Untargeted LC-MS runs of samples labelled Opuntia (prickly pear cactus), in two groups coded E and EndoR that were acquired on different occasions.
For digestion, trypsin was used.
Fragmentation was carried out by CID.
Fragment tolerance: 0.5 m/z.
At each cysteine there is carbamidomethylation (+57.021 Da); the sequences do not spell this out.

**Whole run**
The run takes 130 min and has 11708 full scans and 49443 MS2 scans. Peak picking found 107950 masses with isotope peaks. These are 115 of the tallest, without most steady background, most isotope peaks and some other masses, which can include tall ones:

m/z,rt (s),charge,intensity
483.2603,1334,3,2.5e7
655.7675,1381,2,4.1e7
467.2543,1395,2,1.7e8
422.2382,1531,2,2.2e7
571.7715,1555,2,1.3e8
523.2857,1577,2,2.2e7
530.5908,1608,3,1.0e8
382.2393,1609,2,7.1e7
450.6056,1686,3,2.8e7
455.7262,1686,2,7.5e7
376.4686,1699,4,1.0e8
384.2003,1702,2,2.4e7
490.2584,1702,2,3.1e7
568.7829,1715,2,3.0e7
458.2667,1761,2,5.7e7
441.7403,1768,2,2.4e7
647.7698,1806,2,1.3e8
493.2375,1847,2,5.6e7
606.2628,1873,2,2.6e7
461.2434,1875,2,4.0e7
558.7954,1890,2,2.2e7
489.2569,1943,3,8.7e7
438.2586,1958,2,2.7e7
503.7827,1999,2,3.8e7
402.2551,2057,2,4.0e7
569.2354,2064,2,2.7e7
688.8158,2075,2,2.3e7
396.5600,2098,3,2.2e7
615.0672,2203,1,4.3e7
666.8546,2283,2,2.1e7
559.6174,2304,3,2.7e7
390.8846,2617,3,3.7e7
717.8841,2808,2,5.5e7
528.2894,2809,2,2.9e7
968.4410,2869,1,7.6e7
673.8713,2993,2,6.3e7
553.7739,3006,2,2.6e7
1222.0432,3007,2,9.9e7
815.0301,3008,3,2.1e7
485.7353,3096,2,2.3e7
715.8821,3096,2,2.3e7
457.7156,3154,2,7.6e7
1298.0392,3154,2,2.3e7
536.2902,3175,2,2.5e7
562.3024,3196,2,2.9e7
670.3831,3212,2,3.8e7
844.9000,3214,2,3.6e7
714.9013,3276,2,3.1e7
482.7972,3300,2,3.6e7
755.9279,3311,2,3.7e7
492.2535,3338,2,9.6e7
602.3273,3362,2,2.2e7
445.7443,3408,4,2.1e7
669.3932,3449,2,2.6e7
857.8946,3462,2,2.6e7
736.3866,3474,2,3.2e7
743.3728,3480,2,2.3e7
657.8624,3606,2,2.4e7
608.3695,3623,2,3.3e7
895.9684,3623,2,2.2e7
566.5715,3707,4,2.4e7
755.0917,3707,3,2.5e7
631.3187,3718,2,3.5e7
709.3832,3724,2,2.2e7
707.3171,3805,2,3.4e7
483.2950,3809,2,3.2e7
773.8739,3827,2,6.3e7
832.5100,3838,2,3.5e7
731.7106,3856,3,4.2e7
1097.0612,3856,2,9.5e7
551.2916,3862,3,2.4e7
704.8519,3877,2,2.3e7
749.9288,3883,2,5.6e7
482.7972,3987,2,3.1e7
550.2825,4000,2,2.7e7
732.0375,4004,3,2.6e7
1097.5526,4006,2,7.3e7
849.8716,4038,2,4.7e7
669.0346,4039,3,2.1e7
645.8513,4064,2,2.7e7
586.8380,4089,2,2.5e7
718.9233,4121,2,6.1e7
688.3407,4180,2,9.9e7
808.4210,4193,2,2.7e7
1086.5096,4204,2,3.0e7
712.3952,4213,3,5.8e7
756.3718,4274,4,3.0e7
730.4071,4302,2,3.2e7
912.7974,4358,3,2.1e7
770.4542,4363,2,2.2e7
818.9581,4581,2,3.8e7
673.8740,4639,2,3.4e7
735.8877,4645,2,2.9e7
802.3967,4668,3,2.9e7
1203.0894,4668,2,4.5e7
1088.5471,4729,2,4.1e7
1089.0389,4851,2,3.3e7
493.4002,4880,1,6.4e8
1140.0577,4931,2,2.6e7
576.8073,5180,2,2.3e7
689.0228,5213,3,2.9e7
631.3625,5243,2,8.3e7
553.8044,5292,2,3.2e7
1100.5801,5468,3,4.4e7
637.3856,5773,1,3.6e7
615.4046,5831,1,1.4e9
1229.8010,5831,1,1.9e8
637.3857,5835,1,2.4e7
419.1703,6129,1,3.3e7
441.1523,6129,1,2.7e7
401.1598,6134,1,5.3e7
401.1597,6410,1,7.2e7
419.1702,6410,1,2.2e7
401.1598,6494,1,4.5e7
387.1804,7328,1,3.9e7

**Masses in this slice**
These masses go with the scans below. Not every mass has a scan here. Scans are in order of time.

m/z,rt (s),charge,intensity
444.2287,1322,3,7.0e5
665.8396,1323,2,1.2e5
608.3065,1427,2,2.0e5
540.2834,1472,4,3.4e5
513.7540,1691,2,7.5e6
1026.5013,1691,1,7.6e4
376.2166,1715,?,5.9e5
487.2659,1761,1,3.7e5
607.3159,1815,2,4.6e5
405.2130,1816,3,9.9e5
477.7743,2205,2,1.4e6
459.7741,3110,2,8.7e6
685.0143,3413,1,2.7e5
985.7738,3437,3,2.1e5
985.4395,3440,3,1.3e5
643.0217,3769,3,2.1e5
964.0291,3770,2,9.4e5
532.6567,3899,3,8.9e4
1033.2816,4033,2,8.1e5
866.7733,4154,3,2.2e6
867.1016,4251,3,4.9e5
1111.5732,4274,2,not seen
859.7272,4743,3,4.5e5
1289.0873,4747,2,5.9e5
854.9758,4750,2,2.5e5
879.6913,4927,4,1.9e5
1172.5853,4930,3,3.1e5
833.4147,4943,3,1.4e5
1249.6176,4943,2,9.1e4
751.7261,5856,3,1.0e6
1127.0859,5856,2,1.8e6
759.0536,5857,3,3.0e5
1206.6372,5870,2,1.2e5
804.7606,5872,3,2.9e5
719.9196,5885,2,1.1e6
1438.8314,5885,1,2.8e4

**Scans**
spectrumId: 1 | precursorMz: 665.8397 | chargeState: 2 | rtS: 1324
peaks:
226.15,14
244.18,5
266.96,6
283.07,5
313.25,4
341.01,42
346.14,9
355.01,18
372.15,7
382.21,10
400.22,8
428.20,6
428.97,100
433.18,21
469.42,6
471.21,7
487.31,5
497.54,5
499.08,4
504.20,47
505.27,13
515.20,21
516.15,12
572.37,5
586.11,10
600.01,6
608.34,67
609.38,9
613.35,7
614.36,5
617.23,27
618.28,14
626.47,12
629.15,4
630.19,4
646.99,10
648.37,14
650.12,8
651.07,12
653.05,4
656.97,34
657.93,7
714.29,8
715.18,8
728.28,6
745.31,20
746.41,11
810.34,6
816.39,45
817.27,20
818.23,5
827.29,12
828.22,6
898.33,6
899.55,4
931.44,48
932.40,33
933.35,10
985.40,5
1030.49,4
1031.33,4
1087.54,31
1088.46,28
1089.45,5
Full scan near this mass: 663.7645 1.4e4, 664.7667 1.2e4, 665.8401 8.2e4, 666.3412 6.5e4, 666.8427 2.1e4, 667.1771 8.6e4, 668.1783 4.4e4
Sequences that fit: {"DKGVDAQIASGGGR": "99%"}
Fragment ions: y4 at 346.14, y5 +S at 433.18, y6 +A at 504.20, y7 +I at 617.23, y8 +Q at 745.31, y9 +A at 816.39, y10 +D at 931.44, y11 +V at 1030.49, y12 +G at 1087.54, y13++ +K at 608.34, b2 +DK at 244.18, b4 +GV at 400.22, b5 +D at 515.20, b6 +A at 586.11, b7 +Q at 714.29, b8 +I at 827.29, b9 +A at 898.33, b10 +S at 985.40, y8-NH3 at 728.28, b2-H2O at 226.15, b3-H2O at 283.07, b4-H2O at 382.21, b8-NH3 at 810.34, a4 at 372.15, p-H2O++ at 656.97, y6 M+1 at 505.27, y7 M+1 at 618.28, y8 M+1 at 746.41, y9 M+1 at 817.27, b8 M+1 at 828.22, y10 M+1 at 932.40

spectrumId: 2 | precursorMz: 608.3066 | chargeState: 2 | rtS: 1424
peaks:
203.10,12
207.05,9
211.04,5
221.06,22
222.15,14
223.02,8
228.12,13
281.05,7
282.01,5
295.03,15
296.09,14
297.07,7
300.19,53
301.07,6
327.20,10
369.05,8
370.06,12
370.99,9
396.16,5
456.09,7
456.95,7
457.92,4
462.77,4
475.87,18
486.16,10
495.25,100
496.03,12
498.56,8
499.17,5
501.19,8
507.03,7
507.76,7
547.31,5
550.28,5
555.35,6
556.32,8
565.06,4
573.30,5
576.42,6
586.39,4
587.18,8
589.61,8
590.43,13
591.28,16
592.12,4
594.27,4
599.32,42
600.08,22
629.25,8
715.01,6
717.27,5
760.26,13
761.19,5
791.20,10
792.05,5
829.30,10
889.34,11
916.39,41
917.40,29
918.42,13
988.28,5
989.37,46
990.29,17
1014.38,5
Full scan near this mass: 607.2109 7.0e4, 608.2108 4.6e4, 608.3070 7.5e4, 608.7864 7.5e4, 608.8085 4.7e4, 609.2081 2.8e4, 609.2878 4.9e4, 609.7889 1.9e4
Sequences that fit: {"KVVEMQNSPPS": "99%"}
Fragment ions: y2 +PS at 203.10, y3 +P at 300.19, y5 +NS at 501.19, y6 +Q at 629.25, y7 +M at 760.26, y8 +E at 889.34, b2 +KV at 228.12, b3 +V at 327.20, b4 +E at 456.09, b5 +M at 587.18, b7 +QN at 829.30, b8 +S at 916.39, y4-H2O at 369.05, b2-NH3 at 211.04, p-H2O++ at 599.32, y7 M+1 at 761.19, b8 M+1 at 917.40

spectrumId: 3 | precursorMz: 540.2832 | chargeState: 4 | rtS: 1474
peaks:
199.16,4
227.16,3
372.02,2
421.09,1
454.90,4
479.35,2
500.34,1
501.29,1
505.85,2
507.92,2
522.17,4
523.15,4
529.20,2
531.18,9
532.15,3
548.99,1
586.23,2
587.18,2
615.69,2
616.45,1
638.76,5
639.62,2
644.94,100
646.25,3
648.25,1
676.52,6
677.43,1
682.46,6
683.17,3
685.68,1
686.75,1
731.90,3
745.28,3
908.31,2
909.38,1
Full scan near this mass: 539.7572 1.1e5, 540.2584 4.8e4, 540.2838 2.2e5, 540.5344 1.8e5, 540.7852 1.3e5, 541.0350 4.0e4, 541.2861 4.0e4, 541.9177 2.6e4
Sequences that fit: unassigned

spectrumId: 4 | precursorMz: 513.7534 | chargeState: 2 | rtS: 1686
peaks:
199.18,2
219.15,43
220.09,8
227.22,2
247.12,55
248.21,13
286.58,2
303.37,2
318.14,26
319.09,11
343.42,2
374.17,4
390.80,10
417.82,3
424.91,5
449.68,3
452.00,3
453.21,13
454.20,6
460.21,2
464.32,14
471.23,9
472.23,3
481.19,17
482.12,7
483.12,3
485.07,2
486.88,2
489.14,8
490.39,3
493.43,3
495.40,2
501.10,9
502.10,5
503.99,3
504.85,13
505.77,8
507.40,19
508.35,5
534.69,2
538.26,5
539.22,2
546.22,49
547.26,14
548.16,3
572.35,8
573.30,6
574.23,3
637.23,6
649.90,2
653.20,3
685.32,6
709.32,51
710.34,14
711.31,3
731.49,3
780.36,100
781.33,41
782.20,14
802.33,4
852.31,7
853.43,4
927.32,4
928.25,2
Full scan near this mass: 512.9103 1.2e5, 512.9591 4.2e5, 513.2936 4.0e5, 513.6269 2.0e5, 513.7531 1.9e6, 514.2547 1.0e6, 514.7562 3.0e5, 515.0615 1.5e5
Sequences that fit: {"VFAYGDAQR": "99%"}
Fragment ions: y3 +AQR at 374.17, y4 +D at 489.14, y5 +G at 546.22, y6 +Y at 709.32, y7 +A at 780.36, y7++ at 390.80, y8 +F at 927.32, y8++ at 464.32, b2 +VF at 247.12, b3 +A at 318.14, b4 +Y at 481.19, b5 +G at 538.26, b6 +D at 653.20, b8 +AQ at 852.31, y4-H2O at 471.23, a2 at 219.15, a4 at 453.21, p-H2O++ at 504.85, b4 M+1 at 482.12, y5 M+1 at 547.26, y6 M+1 at 710.34, y7 M+1 at 781.33, b8 M+1 at 853.43, y8 M+1 at 928.25

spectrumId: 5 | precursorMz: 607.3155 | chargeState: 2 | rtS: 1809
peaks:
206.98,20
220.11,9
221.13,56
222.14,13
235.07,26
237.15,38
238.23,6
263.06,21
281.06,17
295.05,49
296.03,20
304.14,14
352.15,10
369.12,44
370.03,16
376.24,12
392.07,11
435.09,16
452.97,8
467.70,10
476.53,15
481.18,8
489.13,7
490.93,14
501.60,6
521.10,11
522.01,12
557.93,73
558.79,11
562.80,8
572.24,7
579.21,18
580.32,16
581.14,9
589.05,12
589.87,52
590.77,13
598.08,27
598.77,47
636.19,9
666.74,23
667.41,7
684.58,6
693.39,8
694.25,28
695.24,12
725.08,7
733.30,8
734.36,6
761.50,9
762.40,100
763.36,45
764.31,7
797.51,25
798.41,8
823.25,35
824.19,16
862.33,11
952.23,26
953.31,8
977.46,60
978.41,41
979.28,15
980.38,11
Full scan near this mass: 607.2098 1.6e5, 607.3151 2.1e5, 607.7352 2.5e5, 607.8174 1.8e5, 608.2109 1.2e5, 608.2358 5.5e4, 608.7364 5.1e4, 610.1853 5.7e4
Sequences that fit: {"VHDEMLLAASK": "99%"}
Fragment ions: y4 at 376.24, y7 +MLL at 733.30, y8 +E at 862.33, y9 +D at 977.46, y10++ +H at 557.93, b2 +VH at 237.15, b3 +D at 352.15, b4 +E at 481.18, b6 +ML at 725.08, b9++ +LAA at 490.93, p-H2O++ at 598.77, y9 M+1 at 978.41

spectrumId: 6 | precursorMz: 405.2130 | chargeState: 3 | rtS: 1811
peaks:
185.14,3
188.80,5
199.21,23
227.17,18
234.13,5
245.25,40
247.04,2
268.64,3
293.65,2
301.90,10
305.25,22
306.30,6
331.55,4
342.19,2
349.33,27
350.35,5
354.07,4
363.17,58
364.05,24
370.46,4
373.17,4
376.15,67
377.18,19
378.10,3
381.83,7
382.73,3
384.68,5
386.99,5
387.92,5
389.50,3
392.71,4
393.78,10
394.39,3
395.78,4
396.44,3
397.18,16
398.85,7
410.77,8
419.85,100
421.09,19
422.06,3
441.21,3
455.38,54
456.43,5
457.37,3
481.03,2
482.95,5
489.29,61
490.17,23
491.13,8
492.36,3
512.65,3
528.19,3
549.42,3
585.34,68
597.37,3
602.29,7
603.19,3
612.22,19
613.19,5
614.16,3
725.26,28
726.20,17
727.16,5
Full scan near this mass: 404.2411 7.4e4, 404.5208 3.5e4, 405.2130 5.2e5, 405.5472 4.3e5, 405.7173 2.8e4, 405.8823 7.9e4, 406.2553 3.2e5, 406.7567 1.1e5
Sequences that fit: {"VHDEMLLAASK": "99%"}
Fragment ions: y2 +SK at 234.13, y3 +A at 305.25, y4 +A at 376.15, y5++ +L at 245.25, y6 +L at 602.29, y6++ at 301.90, b5 at 612.22, b6 +L at 725.26, b6++ at 363.17, b7++ +L at 419.85, b8++ +A at 455.38, b7-H2O++ at 410.77, y5 or y9++ at 489.29, y4 M+1 at 377.18, y6 M+1 at 603.19, b5 M+1 at 613.19, b6 M+1 at 726.20

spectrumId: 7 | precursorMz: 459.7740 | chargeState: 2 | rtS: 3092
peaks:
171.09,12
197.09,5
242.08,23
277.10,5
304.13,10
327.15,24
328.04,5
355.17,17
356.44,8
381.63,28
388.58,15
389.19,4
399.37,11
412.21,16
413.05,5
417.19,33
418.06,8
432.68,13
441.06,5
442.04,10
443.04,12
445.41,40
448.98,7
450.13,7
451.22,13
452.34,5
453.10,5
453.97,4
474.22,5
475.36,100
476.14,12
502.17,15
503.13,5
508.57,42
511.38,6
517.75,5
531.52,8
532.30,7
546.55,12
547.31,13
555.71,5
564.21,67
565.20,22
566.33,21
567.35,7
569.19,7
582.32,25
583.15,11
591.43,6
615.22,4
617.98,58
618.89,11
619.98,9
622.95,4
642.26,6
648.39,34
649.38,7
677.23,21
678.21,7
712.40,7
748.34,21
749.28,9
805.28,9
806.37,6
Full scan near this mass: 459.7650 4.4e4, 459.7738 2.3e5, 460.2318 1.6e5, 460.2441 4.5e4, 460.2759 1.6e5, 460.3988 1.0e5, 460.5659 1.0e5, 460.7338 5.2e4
Sequences that fit: {"GLAFLLER": "50%"}
Fragment ions: y2 +ER at 304.13, y3 +L at 417.19, y5 +FL at 677.23, y6 +A at 748.34, b2 +GL at 171.09, b3 +A at 242.08, b4 +F at 389.19, b5 +L at 502.17, b6 +L at 615.22, a5 at 474.22, y3 M+1 at 418.06, b5 M+1 at 503.13, y5 M+1 at 678.21, y6 M+1 at 749.28

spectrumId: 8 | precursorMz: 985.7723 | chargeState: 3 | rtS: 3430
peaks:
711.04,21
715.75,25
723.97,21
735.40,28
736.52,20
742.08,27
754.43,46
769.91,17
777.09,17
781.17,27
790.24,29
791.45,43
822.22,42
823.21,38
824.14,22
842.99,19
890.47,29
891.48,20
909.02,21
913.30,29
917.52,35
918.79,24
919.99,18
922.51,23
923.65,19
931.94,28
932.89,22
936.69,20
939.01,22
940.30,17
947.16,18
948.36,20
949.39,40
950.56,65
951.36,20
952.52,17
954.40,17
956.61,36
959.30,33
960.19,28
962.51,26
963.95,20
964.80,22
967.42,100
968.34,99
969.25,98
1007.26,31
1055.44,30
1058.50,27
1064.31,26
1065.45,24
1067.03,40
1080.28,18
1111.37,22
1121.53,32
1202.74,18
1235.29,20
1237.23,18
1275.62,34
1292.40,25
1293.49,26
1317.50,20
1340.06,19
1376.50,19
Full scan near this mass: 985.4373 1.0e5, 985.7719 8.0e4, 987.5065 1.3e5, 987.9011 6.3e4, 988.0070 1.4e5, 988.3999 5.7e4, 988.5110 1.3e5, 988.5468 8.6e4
Sequences that fit: {"APDTFWQHDMFASQGGGGGGGASSIETGTK at M+1": "90%"}
Fragment ions: y7 at 735.40, y8 +S at 822.22, y10 +GA at 950.56, y11 +G at 1007.26, y13 +GG at 1121.53, y17++ at 711.04, y18++ +S at 754.43, b11 at 1376.50, b17++ at 917.52, b22++ at 1067.03, y10 M+1 at 951.36

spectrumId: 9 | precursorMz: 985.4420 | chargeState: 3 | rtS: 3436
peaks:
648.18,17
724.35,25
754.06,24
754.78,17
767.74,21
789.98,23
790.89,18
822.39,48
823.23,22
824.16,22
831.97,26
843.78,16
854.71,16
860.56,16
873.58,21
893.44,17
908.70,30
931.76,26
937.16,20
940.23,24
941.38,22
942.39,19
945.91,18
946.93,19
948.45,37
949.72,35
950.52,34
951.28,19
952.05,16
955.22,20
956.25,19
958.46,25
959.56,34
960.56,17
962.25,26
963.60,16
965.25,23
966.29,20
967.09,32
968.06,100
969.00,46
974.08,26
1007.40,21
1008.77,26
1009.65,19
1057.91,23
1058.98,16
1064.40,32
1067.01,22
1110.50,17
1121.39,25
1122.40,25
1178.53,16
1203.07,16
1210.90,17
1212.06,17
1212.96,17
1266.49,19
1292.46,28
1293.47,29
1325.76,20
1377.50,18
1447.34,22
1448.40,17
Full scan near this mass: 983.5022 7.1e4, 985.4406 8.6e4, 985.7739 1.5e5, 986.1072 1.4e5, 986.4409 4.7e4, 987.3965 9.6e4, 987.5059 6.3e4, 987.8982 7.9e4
Sequences that fit: {"APDTFWQHDMFASQGGGGGGGASSIETGTK": "99%"}
Fragment ions: y6 at 648.18, y8 +SS at 822.39, y9 +A at 893.44, y11 +GG at 1007.40, y12 +G at 1064.40, y13 +G at 1121.39, y14 +G at 1178.53, y16 +GG at 1292.46, y18++ +SQ at 754.78, y19++ +A at 789.98, y25++ at 1212.06, b12++ at 724.35, b13++ +S at 767.74, b14++ +Q at 831.97, b15++ +G at 860.56, b18++ +GGG at 945.91, b22++ at 1067.01, b25++ +SSI at 1210.90, b27++ +ET at 1325.76, b19-H2O++ or b8-H2O at 965.25, y8 M+1 at 823.23, y16 M+1 at 1293.47

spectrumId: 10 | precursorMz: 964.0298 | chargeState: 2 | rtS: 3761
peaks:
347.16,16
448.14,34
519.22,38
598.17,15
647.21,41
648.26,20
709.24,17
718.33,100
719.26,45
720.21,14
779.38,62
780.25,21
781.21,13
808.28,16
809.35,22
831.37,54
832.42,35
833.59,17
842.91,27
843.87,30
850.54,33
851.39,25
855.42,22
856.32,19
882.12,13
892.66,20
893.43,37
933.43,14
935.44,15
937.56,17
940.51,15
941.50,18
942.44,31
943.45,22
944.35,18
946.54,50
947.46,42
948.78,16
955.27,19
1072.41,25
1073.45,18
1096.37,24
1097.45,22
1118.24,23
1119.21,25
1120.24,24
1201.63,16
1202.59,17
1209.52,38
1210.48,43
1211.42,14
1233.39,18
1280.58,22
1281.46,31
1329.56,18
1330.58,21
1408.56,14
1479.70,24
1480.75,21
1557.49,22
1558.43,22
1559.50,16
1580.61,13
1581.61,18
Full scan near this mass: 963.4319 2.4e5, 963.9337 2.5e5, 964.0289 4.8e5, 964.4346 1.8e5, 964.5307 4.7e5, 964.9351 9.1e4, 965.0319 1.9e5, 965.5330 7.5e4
Sequences that fit: {"VQQLEQELQIAQATVTK": "99%"}
Fragment ions: y3 +VTK at 347.16, y4 +T at 448.14, y5 +A at 519.22, y6 +Q at 647.21, y7 +A at 718.33, y8 +I at 831.37, y10 +LQ at 1072.41, y11 +E at 1201.63, y12 +Q at 1329.56, y15++ +QLE at 850.54, b5 at 598.17, b7 +QE at 855.42, b9 +LQ at 1096.37, b10 +I at 1209.52, b11 +A at 1280.58, b12 +Q at 1408.56, b13 +A at 1479.70, b14 +T at 1580.61, y9-NH3 at 942.44, b6-NH3 at 709.24, y6 M+1 at 648.26, y7 M+1 at 719.26, y8 M+1 at 832.42, y9-NH3 M+1 at 943.45, y10 M+1 at 1073.45, b13 M+1 at 1480.75

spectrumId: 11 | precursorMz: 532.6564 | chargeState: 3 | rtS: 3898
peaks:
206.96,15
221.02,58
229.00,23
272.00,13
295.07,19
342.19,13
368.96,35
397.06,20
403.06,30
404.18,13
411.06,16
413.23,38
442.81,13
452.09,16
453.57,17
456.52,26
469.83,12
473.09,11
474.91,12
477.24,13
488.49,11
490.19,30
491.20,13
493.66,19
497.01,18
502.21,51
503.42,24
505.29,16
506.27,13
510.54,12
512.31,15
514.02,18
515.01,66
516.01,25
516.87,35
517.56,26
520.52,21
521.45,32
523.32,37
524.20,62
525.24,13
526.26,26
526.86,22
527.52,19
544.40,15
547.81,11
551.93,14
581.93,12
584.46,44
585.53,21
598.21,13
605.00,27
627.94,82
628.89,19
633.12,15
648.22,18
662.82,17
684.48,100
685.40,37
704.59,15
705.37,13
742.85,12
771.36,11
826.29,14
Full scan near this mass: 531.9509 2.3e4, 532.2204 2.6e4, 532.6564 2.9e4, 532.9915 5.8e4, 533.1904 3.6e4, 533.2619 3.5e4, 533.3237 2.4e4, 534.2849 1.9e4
Sequences that fit: {"LDLSLTKPIIVMPR": "99%"}
Fragment ions: y2 +PR at 272.00, y3 +M at 403.06, y4 +V at 502.21, y7++ +PII at 413.23, y8++ +K at 477.24, y10++ +LT at 584.46, y11++ +S at 627.94, y12++ +L at 684.48, b2 +LD at 229.00, b3 +L at 342.19, b7 at 771.36, b10++ +PII at 547.81, b12++ +VM at 662.82, b5-H2O at 524.20, p-H2O+++ at 526.86, b5-H2O M+1 at 525.24

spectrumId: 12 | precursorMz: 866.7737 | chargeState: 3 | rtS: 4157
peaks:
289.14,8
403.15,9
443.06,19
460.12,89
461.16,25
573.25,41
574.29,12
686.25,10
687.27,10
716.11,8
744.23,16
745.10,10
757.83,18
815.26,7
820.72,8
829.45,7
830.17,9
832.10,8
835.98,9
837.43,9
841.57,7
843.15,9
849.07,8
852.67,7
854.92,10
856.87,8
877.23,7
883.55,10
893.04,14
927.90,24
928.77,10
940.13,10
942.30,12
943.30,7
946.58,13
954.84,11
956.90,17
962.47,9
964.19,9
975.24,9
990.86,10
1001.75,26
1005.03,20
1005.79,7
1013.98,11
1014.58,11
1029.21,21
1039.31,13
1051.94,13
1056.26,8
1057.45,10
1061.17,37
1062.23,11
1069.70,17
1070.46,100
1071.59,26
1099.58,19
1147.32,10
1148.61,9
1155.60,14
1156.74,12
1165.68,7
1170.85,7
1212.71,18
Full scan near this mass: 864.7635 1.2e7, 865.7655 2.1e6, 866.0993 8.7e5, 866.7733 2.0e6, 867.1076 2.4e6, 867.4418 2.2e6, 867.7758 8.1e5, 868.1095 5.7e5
Sequences that fit: {"GRDTVSQPINVTCEVQQLLGNNR": "98%"}
Fragment ions: y2 +NR at 289.14, y3 +N at 403.15, y4 +G at 460.12, y5 +L at 573.25, y6 +L at 686.25, y8 +QQ at 942.30, y16++ at 927.90, b7 at 744.23, b16++ at 893.04, b17++ +Q at 956.90, b19++ +LL at 1070.46, b21++ +GN at 1155.60, b22++ +N at 1212.71, y4-NH3 at 443.06, b19-H2O++ at 1061.17, y4 M+1 at 461.16, y5 M+1 at 574.29, b7 M+1 at 745.10, y8 M+1 at 943.30

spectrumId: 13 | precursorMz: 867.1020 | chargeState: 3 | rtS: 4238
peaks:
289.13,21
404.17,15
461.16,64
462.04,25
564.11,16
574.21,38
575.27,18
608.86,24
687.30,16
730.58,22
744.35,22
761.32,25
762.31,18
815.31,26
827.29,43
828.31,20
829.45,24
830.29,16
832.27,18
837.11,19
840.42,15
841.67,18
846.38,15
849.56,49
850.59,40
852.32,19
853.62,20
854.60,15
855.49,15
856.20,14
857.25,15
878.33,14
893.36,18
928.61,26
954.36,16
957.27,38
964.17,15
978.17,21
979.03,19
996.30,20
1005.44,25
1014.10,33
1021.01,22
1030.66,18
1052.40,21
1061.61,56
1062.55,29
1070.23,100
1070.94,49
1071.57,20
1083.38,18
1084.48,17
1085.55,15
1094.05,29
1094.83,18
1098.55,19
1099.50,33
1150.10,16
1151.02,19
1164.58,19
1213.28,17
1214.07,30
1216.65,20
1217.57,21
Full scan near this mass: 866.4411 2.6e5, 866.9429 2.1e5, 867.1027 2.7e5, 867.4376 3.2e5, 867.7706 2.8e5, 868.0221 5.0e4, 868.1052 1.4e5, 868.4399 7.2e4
Against scan 12, this peptide measures about 0.98 Da heavier. Shared peaks include that scan's b7, b16++, b17++, b19++ and y2.
Sequences that fit: {"GRDTVSQPINVTCEVQQLLGN[+0.9840]NR": "65%", "GRDTVSQPINVTCEVQQLLGNN[+0.9840]R": "35%"}
Positional isomers that this scan does not fully resolve.
Fragment ions (best match): y2 +NR at 289.13, y3 +N[+0.9840] at 404.17, y4 +G at 461.16, y5 +L at 574.21, y6 +L at 687.30, y7 +Q at 815.31, y16++ at 928.61, b7 at 744.35, b9 +PI at 954.36, b16++ at 893.36, b17++ +Q at 957.27, b19++ +LL at 1070.23, b20++ +G at 1098.55, b22++ +N[+0.9840]N at 1213.28, y4 M+1 at 462.04, y5 M+1 at 575.27

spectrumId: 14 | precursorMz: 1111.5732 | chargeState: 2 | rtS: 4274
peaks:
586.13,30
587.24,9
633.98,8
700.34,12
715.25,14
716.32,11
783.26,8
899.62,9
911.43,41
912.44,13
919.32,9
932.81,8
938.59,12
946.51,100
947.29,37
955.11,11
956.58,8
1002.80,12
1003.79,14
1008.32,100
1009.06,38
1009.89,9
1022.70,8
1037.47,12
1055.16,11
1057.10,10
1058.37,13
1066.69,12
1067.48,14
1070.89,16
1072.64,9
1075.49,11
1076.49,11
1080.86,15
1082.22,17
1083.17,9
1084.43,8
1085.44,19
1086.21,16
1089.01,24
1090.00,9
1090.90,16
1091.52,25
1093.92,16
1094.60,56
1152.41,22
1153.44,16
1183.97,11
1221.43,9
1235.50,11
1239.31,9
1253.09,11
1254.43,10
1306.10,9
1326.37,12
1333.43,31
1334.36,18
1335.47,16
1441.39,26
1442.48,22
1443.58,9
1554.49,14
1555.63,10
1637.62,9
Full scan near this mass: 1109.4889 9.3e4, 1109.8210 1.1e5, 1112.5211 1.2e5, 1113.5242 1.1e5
Sequences that fit: not identified

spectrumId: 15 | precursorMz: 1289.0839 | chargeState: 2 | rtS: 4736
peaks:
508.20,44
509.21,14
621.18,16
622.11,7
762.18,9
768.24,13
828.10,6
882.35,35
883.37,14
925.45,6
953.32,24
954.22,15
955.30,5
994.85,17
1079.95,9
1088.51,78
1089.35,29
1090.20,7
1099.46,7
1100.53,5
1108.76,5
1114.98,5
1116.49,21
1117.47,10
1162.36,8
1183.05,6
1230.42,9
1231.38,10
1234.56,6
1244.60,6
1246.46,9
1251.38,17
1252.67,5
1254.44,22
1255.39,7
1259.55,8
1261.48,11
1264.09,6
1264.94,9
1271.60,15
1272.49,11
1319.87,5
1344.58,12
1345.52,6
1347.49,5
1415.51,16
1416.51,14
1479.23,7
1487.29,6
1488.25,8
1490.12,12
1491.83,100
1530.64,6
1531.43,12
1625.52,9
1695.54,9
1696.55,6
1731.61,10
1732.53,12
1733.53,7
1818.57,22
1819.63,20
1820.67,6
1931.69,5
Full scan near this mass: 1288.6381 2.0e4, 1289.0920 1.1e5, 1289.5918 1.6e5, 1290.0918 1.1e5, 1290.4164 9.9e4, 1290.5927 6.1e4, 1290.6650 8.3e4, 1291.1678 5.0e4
Sequences that fit: {"AGDTWDLSSNDANNYANFIGYIR": "99%"}
Fragment ions: y4 at 508.20, y5 +I at 621.18, y6 +F at 768.24, y7 +N at 882.35, y8 +A at 953.32, y9 +Y at 1116.49, y10 +N at 1230.42, y11 +N at 1344.58, y12 +A at 1415.51, y13 +D at 1530.64, y15 +SN at 1731.61, y16 +S at 1818.57, y17 +L at 1931.69, b11 at 1162.36, b13 +AN at 1347.49, b16 +NYA at 1695.54, y9-NH3 at 1099.46, b8-H2O at 828.10, y4 M+1 at 509.21, y5 M+1 at 622.11, y7 M+1 at 883.37, y8 M+1 at 954.22, y9-NH3 M+1 at 1100.53, y9 M+1 at 1117.47, y11 M+1 at 1345.52, y12 M+1 at 1416.51, b16 M+1 at 1696.55, y15 M+1 at 1732.53, y16 M+1 at 1819.63

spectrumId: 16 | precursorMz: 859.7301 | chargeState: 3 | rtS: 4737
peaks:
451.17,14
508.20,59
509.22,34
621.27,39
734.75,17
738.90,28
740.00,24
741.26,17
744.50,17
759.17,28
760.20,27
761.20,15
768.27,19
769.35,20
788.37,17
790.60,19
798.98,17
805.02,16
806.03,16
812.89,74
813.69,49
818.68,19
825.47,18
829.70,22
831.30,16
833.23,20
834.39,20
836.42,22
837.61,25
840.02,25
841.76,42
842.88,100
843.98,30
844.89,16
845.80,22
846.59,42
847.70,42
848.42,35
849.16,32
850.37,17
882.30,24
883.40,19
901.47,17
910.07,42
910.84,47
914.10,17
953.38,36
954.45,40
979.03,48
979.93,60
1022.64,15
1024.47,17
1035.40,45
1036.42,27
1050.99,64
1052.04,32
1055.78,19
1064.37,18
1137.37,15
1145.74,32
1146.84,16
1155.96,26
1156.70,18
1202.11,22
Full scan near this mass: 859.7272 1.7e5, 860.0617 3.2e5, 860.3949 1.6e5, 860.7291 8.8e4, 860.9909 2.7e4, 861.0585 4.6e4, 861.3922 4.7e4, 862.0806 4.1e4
Same neutral mass as scan 15, in a different charge state and at about the same time. The peaks in common include scan 15's y4, y5, y6, y7 and y8.
Sequences that fit: {"AGDTWDLSSNDANNYANFIGYIR": "90%"}
Fragment ions: y3 +YIR at 451.17, y4 +G at 508.20, y5 +I at 621.27, y6 +F at 768.27, y7 +N at 882.30, y8 +A at 953.38, y16++ at 910.07, b7 at 759.17, b15++ at 812.89, b16++ +A at 848.42, b18++ +NF at 979.03, b19++ +I at 1035.40, b21++ +GY at 1145.74, b22++ +I at 1202.11, b7-H2O at 741.26

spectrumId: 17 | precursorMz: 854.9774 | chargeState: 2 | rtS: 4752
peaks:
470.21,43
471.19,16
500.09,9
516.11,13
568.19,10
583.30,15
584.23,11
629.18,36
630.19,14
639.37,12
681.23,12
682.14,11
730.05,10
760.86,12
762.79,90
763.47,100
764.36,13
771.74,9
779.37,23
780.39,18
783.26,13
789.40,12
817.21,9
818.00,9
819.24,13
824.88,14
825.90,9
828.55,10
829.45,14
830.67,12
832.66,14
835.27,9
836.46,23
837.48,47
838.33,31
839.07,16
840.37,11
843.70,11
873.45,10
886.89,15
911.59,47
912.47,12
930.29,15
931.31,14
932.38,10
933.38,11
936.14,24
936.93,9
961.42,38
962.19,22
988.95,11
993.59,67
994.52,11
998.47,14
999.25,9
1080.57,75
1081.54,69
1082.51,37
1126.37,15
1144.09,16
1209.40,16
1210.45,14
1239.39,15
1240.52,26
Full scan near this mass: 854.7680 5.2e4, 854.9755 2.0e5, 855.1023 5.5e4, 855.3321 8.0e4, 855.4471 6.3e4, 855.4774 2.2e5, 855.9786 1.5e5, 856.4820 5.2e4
Sequences that fit: {"IAWEEPFGPVVPVLR": "65%"}
Fragment ions: y5 at 583.30, y7 +PV at 779.37, y8 +G at 836.46, y10 +PF at 1080.57, y13++ +WEE at 762.79, b4 at 500.09, b5 +E at 629.18, b7 +PF at 873.45, b8 +G at 930.29, b10 +PV at 1126.37, b5 M+1 at 630.19

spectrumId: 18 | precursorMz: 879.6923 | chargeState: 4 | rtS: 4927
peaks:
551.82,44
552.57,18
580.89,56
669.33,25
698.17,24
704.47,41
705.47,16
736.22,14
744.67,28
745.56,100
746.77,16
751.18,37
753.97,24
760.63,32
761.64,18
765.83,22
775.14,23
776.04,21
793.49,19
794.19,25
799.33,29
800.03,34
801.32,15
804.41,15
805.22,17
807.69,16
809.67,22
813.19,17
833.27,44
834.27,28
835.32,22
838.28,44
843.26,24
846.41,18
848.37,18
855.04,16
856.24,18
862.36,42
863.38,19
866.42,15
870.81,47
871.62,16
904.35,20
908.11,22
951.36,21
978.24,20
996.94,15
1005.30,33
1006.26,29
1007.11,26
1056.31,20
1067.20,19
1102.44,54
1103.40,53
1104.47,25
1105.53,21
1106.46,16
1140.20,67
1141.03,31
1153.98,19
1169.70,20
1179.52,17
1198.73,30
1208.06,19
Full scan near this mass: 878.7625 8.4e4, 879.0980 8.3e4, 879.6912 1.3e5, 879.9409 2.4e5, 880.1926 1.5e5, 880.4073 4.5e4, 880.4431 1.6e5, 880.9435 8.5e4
Sequences that fit: {"[+42.0106]-SAAAAVRPLVTVQTVDSDMATDATPTAPFPDVMK": "90%"}
Fragment ions: y6 at 736.22, y7 +P at 833.27, y10 +PTA at 1102.44, y10++ at 551.82, y22++ at 1169.70, b7 at 669.33, b14++ at 704.47, b15++ +V at 753.97, b17++ +DS at 855.04, y8 or y17++ at 904.35, y9 or y19++ at 1005.30, y7 M+1 at 834.27

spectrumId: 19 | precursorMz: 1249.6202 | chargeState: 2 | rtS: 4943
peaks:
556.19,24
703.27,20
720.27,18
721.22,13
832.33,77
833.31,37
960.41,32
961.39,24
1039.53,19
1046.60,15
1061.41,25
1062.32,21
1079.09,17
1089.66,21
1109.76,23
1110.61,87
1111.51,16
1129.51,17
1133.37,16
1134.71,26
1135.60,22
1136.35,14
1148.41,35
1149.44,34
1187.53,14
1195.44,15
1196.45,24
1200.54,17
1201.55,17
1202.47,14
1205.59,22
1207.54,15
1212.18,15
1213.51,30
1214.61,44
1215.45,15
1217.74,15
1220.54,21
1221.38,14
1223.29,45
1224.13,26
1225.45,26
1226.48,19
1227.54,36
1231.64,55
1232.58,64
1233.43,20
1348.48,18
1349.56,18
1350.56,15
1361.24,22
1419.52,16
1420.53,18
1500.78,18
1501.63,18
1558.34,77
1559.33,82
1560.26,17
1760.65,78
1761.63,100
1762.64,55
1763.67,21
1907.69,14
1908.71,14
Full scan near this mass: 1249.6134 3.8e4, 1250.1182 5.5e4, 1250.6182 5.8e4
Sequences that fit: {"QLTFTFPEDAVTSTGAPFWSAPK": "90%"}
Fragment ions: y7 at 832.33, y9 +GA at 960.41, y11 +ST at 1148.41, y13 +VT at 1348.48, y17 at 1760.65, y18 +F at 1907.69, b12 at 1350.56, b6-H2O at 720.27, b10-NH3 at 1133.37, b13-NH3 at 1420.53, y10 or b9-H2O at 1061.41, y14 or b13-H2O at 1419.52, y7 M+1 at 833.31, y9 M+1 at 961.39, y13 M+1 at 1349.56, y17 M+1 at 1761.63, y18 M+1 at 1908.71

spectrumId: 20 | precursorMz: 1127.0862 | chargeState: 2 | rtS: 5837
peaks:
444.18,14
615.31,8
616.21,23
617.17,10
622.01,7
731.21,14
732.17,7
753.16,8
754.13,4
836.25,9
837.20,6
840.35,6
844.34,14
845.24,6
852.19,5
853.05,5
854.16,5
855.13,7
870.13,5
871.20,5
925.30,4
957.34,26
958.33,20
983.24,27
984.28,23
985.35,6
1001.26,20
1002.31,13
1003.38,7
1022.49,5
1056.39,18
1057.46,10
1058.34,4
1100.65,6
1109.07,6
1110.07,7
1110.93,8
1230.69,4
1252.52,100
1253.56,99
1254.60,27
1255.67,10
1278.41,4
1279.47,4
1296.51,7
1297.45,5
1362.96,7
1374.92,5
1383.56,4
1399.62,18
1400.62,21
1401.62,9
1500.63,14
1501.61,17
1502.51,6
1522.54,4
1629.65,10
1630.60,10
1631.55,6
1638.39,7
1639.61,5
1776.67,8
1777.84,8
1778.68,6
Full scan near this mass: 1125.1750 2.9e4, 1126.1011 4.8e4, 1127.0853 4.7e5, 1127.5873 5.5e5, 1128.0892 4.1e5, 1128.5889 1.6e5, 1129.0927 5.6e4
Sequences that fit: {"MPTFFETFPVVLIDGDGIVR": "99%"}
Fragment ions: y4 at 444.18, y6 +GD at 616.21, y7 +D at 731.21, y8 +I at 844.34, y9 +L at 957.34, y10 +V at 1056.39, y12 +PV at 1252.52, y13 +F at 1399.62, y14 +T at 1500.63, y15 +E at 1629.65, y16 +F at 1776.67, b6 at 753.16, b7 +T at 854.16, b8 +F at 1001.26, b11 +PVV at 1296.51, b13 +LI at 1522.54, b7-H2O at 836.25, b8-H2O at 983.24, b11-H2O at 1278.41, y6 M+1 at 617.17, y7 M+1 at 732.17, b6 M+1 at 754.13, y8 M+1 at 845.24, y9 M+1 at 958.33, b8 M+1 at 1002.31, y10 M+1 at 1057.46, y12 M+1 at 1253.56, b11 M+1 at 1297.45, y15 M+1 at 1630.60, y16 M+1 at 1777.84

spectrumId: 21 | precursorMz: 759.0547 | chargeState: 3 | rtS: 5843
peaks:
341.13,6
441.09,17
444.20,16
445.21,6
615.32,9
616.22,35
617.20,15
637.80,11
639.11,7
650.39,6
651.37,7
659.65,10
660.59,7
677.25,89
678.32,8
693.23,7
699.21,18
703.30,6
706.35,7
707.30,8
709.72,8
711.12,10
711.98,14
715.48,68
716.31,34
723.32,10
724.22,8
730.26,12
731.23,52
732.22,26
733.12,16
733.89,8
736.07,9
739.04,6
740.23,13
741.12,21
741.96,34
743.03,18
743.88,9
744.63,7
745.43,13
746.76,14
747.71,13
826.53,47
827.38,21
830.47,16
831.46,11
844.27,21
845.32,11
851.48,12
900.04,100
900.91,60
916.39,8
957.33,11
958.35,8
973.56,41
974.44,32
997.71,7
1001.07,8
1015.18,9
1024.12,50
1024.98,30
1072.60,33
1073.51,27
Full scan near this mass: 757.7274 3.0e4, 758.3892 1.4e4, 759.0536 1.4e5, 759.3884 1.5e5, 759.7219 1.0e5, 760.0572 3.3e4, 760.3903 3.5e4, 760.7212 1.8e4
Sequences that fit: unknown

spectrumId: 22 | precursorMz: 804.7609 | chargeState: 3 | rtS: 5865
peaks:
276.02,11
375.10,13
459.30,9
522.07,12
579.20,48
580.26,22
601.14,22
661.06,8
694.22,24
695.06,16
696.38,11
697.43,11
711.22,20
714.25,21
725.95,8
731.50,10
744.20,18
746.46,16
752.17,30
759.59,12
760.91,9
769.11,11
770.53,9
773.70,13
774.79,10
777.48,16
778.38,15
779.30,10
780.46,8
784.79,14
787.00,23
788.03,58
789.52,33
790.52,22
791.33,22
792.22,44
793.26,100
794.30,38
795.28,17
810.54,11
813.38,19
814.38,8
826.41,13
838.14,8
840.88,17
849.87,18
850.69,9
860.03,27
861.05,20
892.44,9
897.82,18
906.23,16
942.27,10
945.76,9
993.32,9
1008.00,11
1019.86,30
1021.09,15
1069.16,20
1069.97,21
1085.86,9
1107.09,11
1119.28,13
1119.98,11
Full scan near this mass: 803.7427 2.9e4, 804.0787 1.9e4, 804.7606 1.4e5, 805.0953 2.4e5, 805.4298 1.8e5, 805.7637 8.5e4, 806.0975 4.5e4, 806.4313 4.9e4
Sequences that fit: {"ATSDLLLVQSDLYTVVDGFVTR": "99%"}
Fragment ions: y2 +TR at 276.02, y3 +V at 375.10, y4 +F at 522.07, y5 +G at 579.20, y6 +D at 694.22, y7 +V at 793.26, y8 +V at 892.44, y9 +T at 993.32, y15++ at 849.87, b6 at 601.14, b7 +L at 714.25, b8 +V at 813.38, b14++ at 760.91, b15++ +V at 810.54, b16++ +V at 860.03, b20++ at 1069.16, b19++ or y18++ at 1019.86, y5 M+1 at 580.26, y7 M+1 at 794.30, b8 M+1 at 814.38

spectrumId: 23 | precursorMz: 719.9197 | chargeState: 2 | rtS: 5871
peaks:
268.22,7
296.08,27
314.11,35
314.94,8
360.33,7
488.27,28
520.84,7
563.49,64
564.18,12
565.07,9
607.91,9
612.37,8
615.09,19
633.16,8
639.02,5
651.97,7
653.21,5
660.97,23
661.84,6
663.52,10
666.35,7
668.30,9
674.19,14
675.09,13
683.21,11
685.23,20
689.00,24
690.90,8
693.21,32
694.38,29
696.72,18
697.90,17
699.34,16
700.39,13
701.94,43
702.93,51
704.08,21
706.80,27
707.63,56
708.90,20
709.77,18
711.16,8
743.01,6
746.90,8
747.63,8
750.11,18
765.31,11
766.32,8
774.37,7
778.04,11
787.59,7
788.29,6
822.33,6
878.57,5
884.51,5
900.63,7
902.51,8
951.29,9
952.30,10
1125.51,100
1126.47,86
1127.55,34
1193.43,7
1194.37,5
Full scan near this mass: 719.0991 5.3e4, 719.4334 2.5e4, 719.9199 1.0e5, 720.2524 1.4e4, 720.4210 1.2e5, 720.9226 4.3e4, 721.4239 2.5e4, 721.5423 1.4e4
Sequences that fit: {"[+42.0106]-ATVPGALIWEIVK": "99%"}
Fragment ions: y4 at 488.27, y5 +W at 674.19, y7 +LI at 900.63, y10 +PGA at 1125.51, y10++ at 563.49, y12++ +TV at 663.52, b3 +[+42.0106]-ATV at 314.11, b8 at 765.31, b9 +W at 951.29, b11 +EI at 1193.43, b3-H2O at 296.08, y10 M+1 at 1126.47, b11 M+1 at 1194.37

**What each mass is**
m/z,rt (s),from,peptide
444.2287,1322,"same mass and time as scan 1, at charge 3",DKGVDAQIASGGGR
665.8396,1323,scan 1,DKGVDAQIASGGGR
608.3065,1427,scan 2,KVVEMQNSPPS
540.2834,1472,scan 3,unknown
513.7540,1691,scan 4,VFAYGDAQR
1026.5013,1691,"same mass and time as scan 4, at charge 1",VFAYGDAQR
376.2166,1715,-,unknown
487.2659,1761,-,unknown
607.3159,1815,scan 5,VHDEMLLAASK
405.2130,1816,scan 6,VHDEMLLAASK
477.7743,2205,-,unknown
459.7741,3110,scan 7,GLAFLLER (only a guess)
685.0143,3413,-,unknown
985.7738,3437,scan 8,APDTFWQHDMFASQGGGGGGGASSIETGTK at M+1
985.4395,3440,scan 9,APDTFWQHDMFASQGGGGGGGASSIETGTK
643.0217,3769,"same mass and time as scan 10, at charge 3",VQQLEQELQIAQATVTK
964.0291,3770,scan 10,VQQLEQELQIAQATVTK
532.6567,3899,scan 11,LDLSLTKPIIVMPR
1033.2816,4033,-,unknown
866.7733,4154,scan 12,GRDTVSQPINVTCEVQQLLGNNR
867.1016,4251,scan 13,GRDTVSQPINVTCEVQQLLGN[+0.9840]NR (site uncertain)
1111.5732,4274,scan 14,unknown
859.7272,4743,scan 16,AGDTWDLSSNDANNYANFIGYIR
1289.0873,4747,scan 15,AGDTWDLSSNDANNYANFIGYIR
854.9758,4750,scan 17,IAWEEPFGPVVPVLR (uncertain)
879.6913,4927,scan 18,[+42.0106]-SAAAAVRPLVTVQTVDSDMATDATPTAPFPDVMK
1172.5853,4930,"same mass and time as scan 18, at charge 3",[+42.0106]-SAAAAVRPLVTVQTVDSDMATDATPTAPFPDVMK
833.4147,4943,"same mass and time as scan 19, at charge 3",QLTFTFPEDAVTSTGAPFWSAPK
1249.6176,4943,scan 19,QLTFTFPEDAVTSTGAPFWSAPK
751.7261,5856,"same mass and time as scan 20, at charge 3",MPTFFETFPVVLIDGDGIVR
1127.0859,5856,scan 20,MPTFFETFPVVLIDGDGIVR
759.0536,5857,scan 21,unknown
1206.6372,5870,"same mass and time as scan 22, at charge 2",ATSDLLLVQSDLYTVVDGFVTR
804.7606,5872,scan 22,ATSDLLLVQSDLYTVVDGFVTR
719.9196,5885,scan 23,[+42.0106]-ATVPGALIWEIVK
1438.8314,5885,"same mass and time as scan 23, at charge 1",[+42.0106]-ATVPGALIWEIVK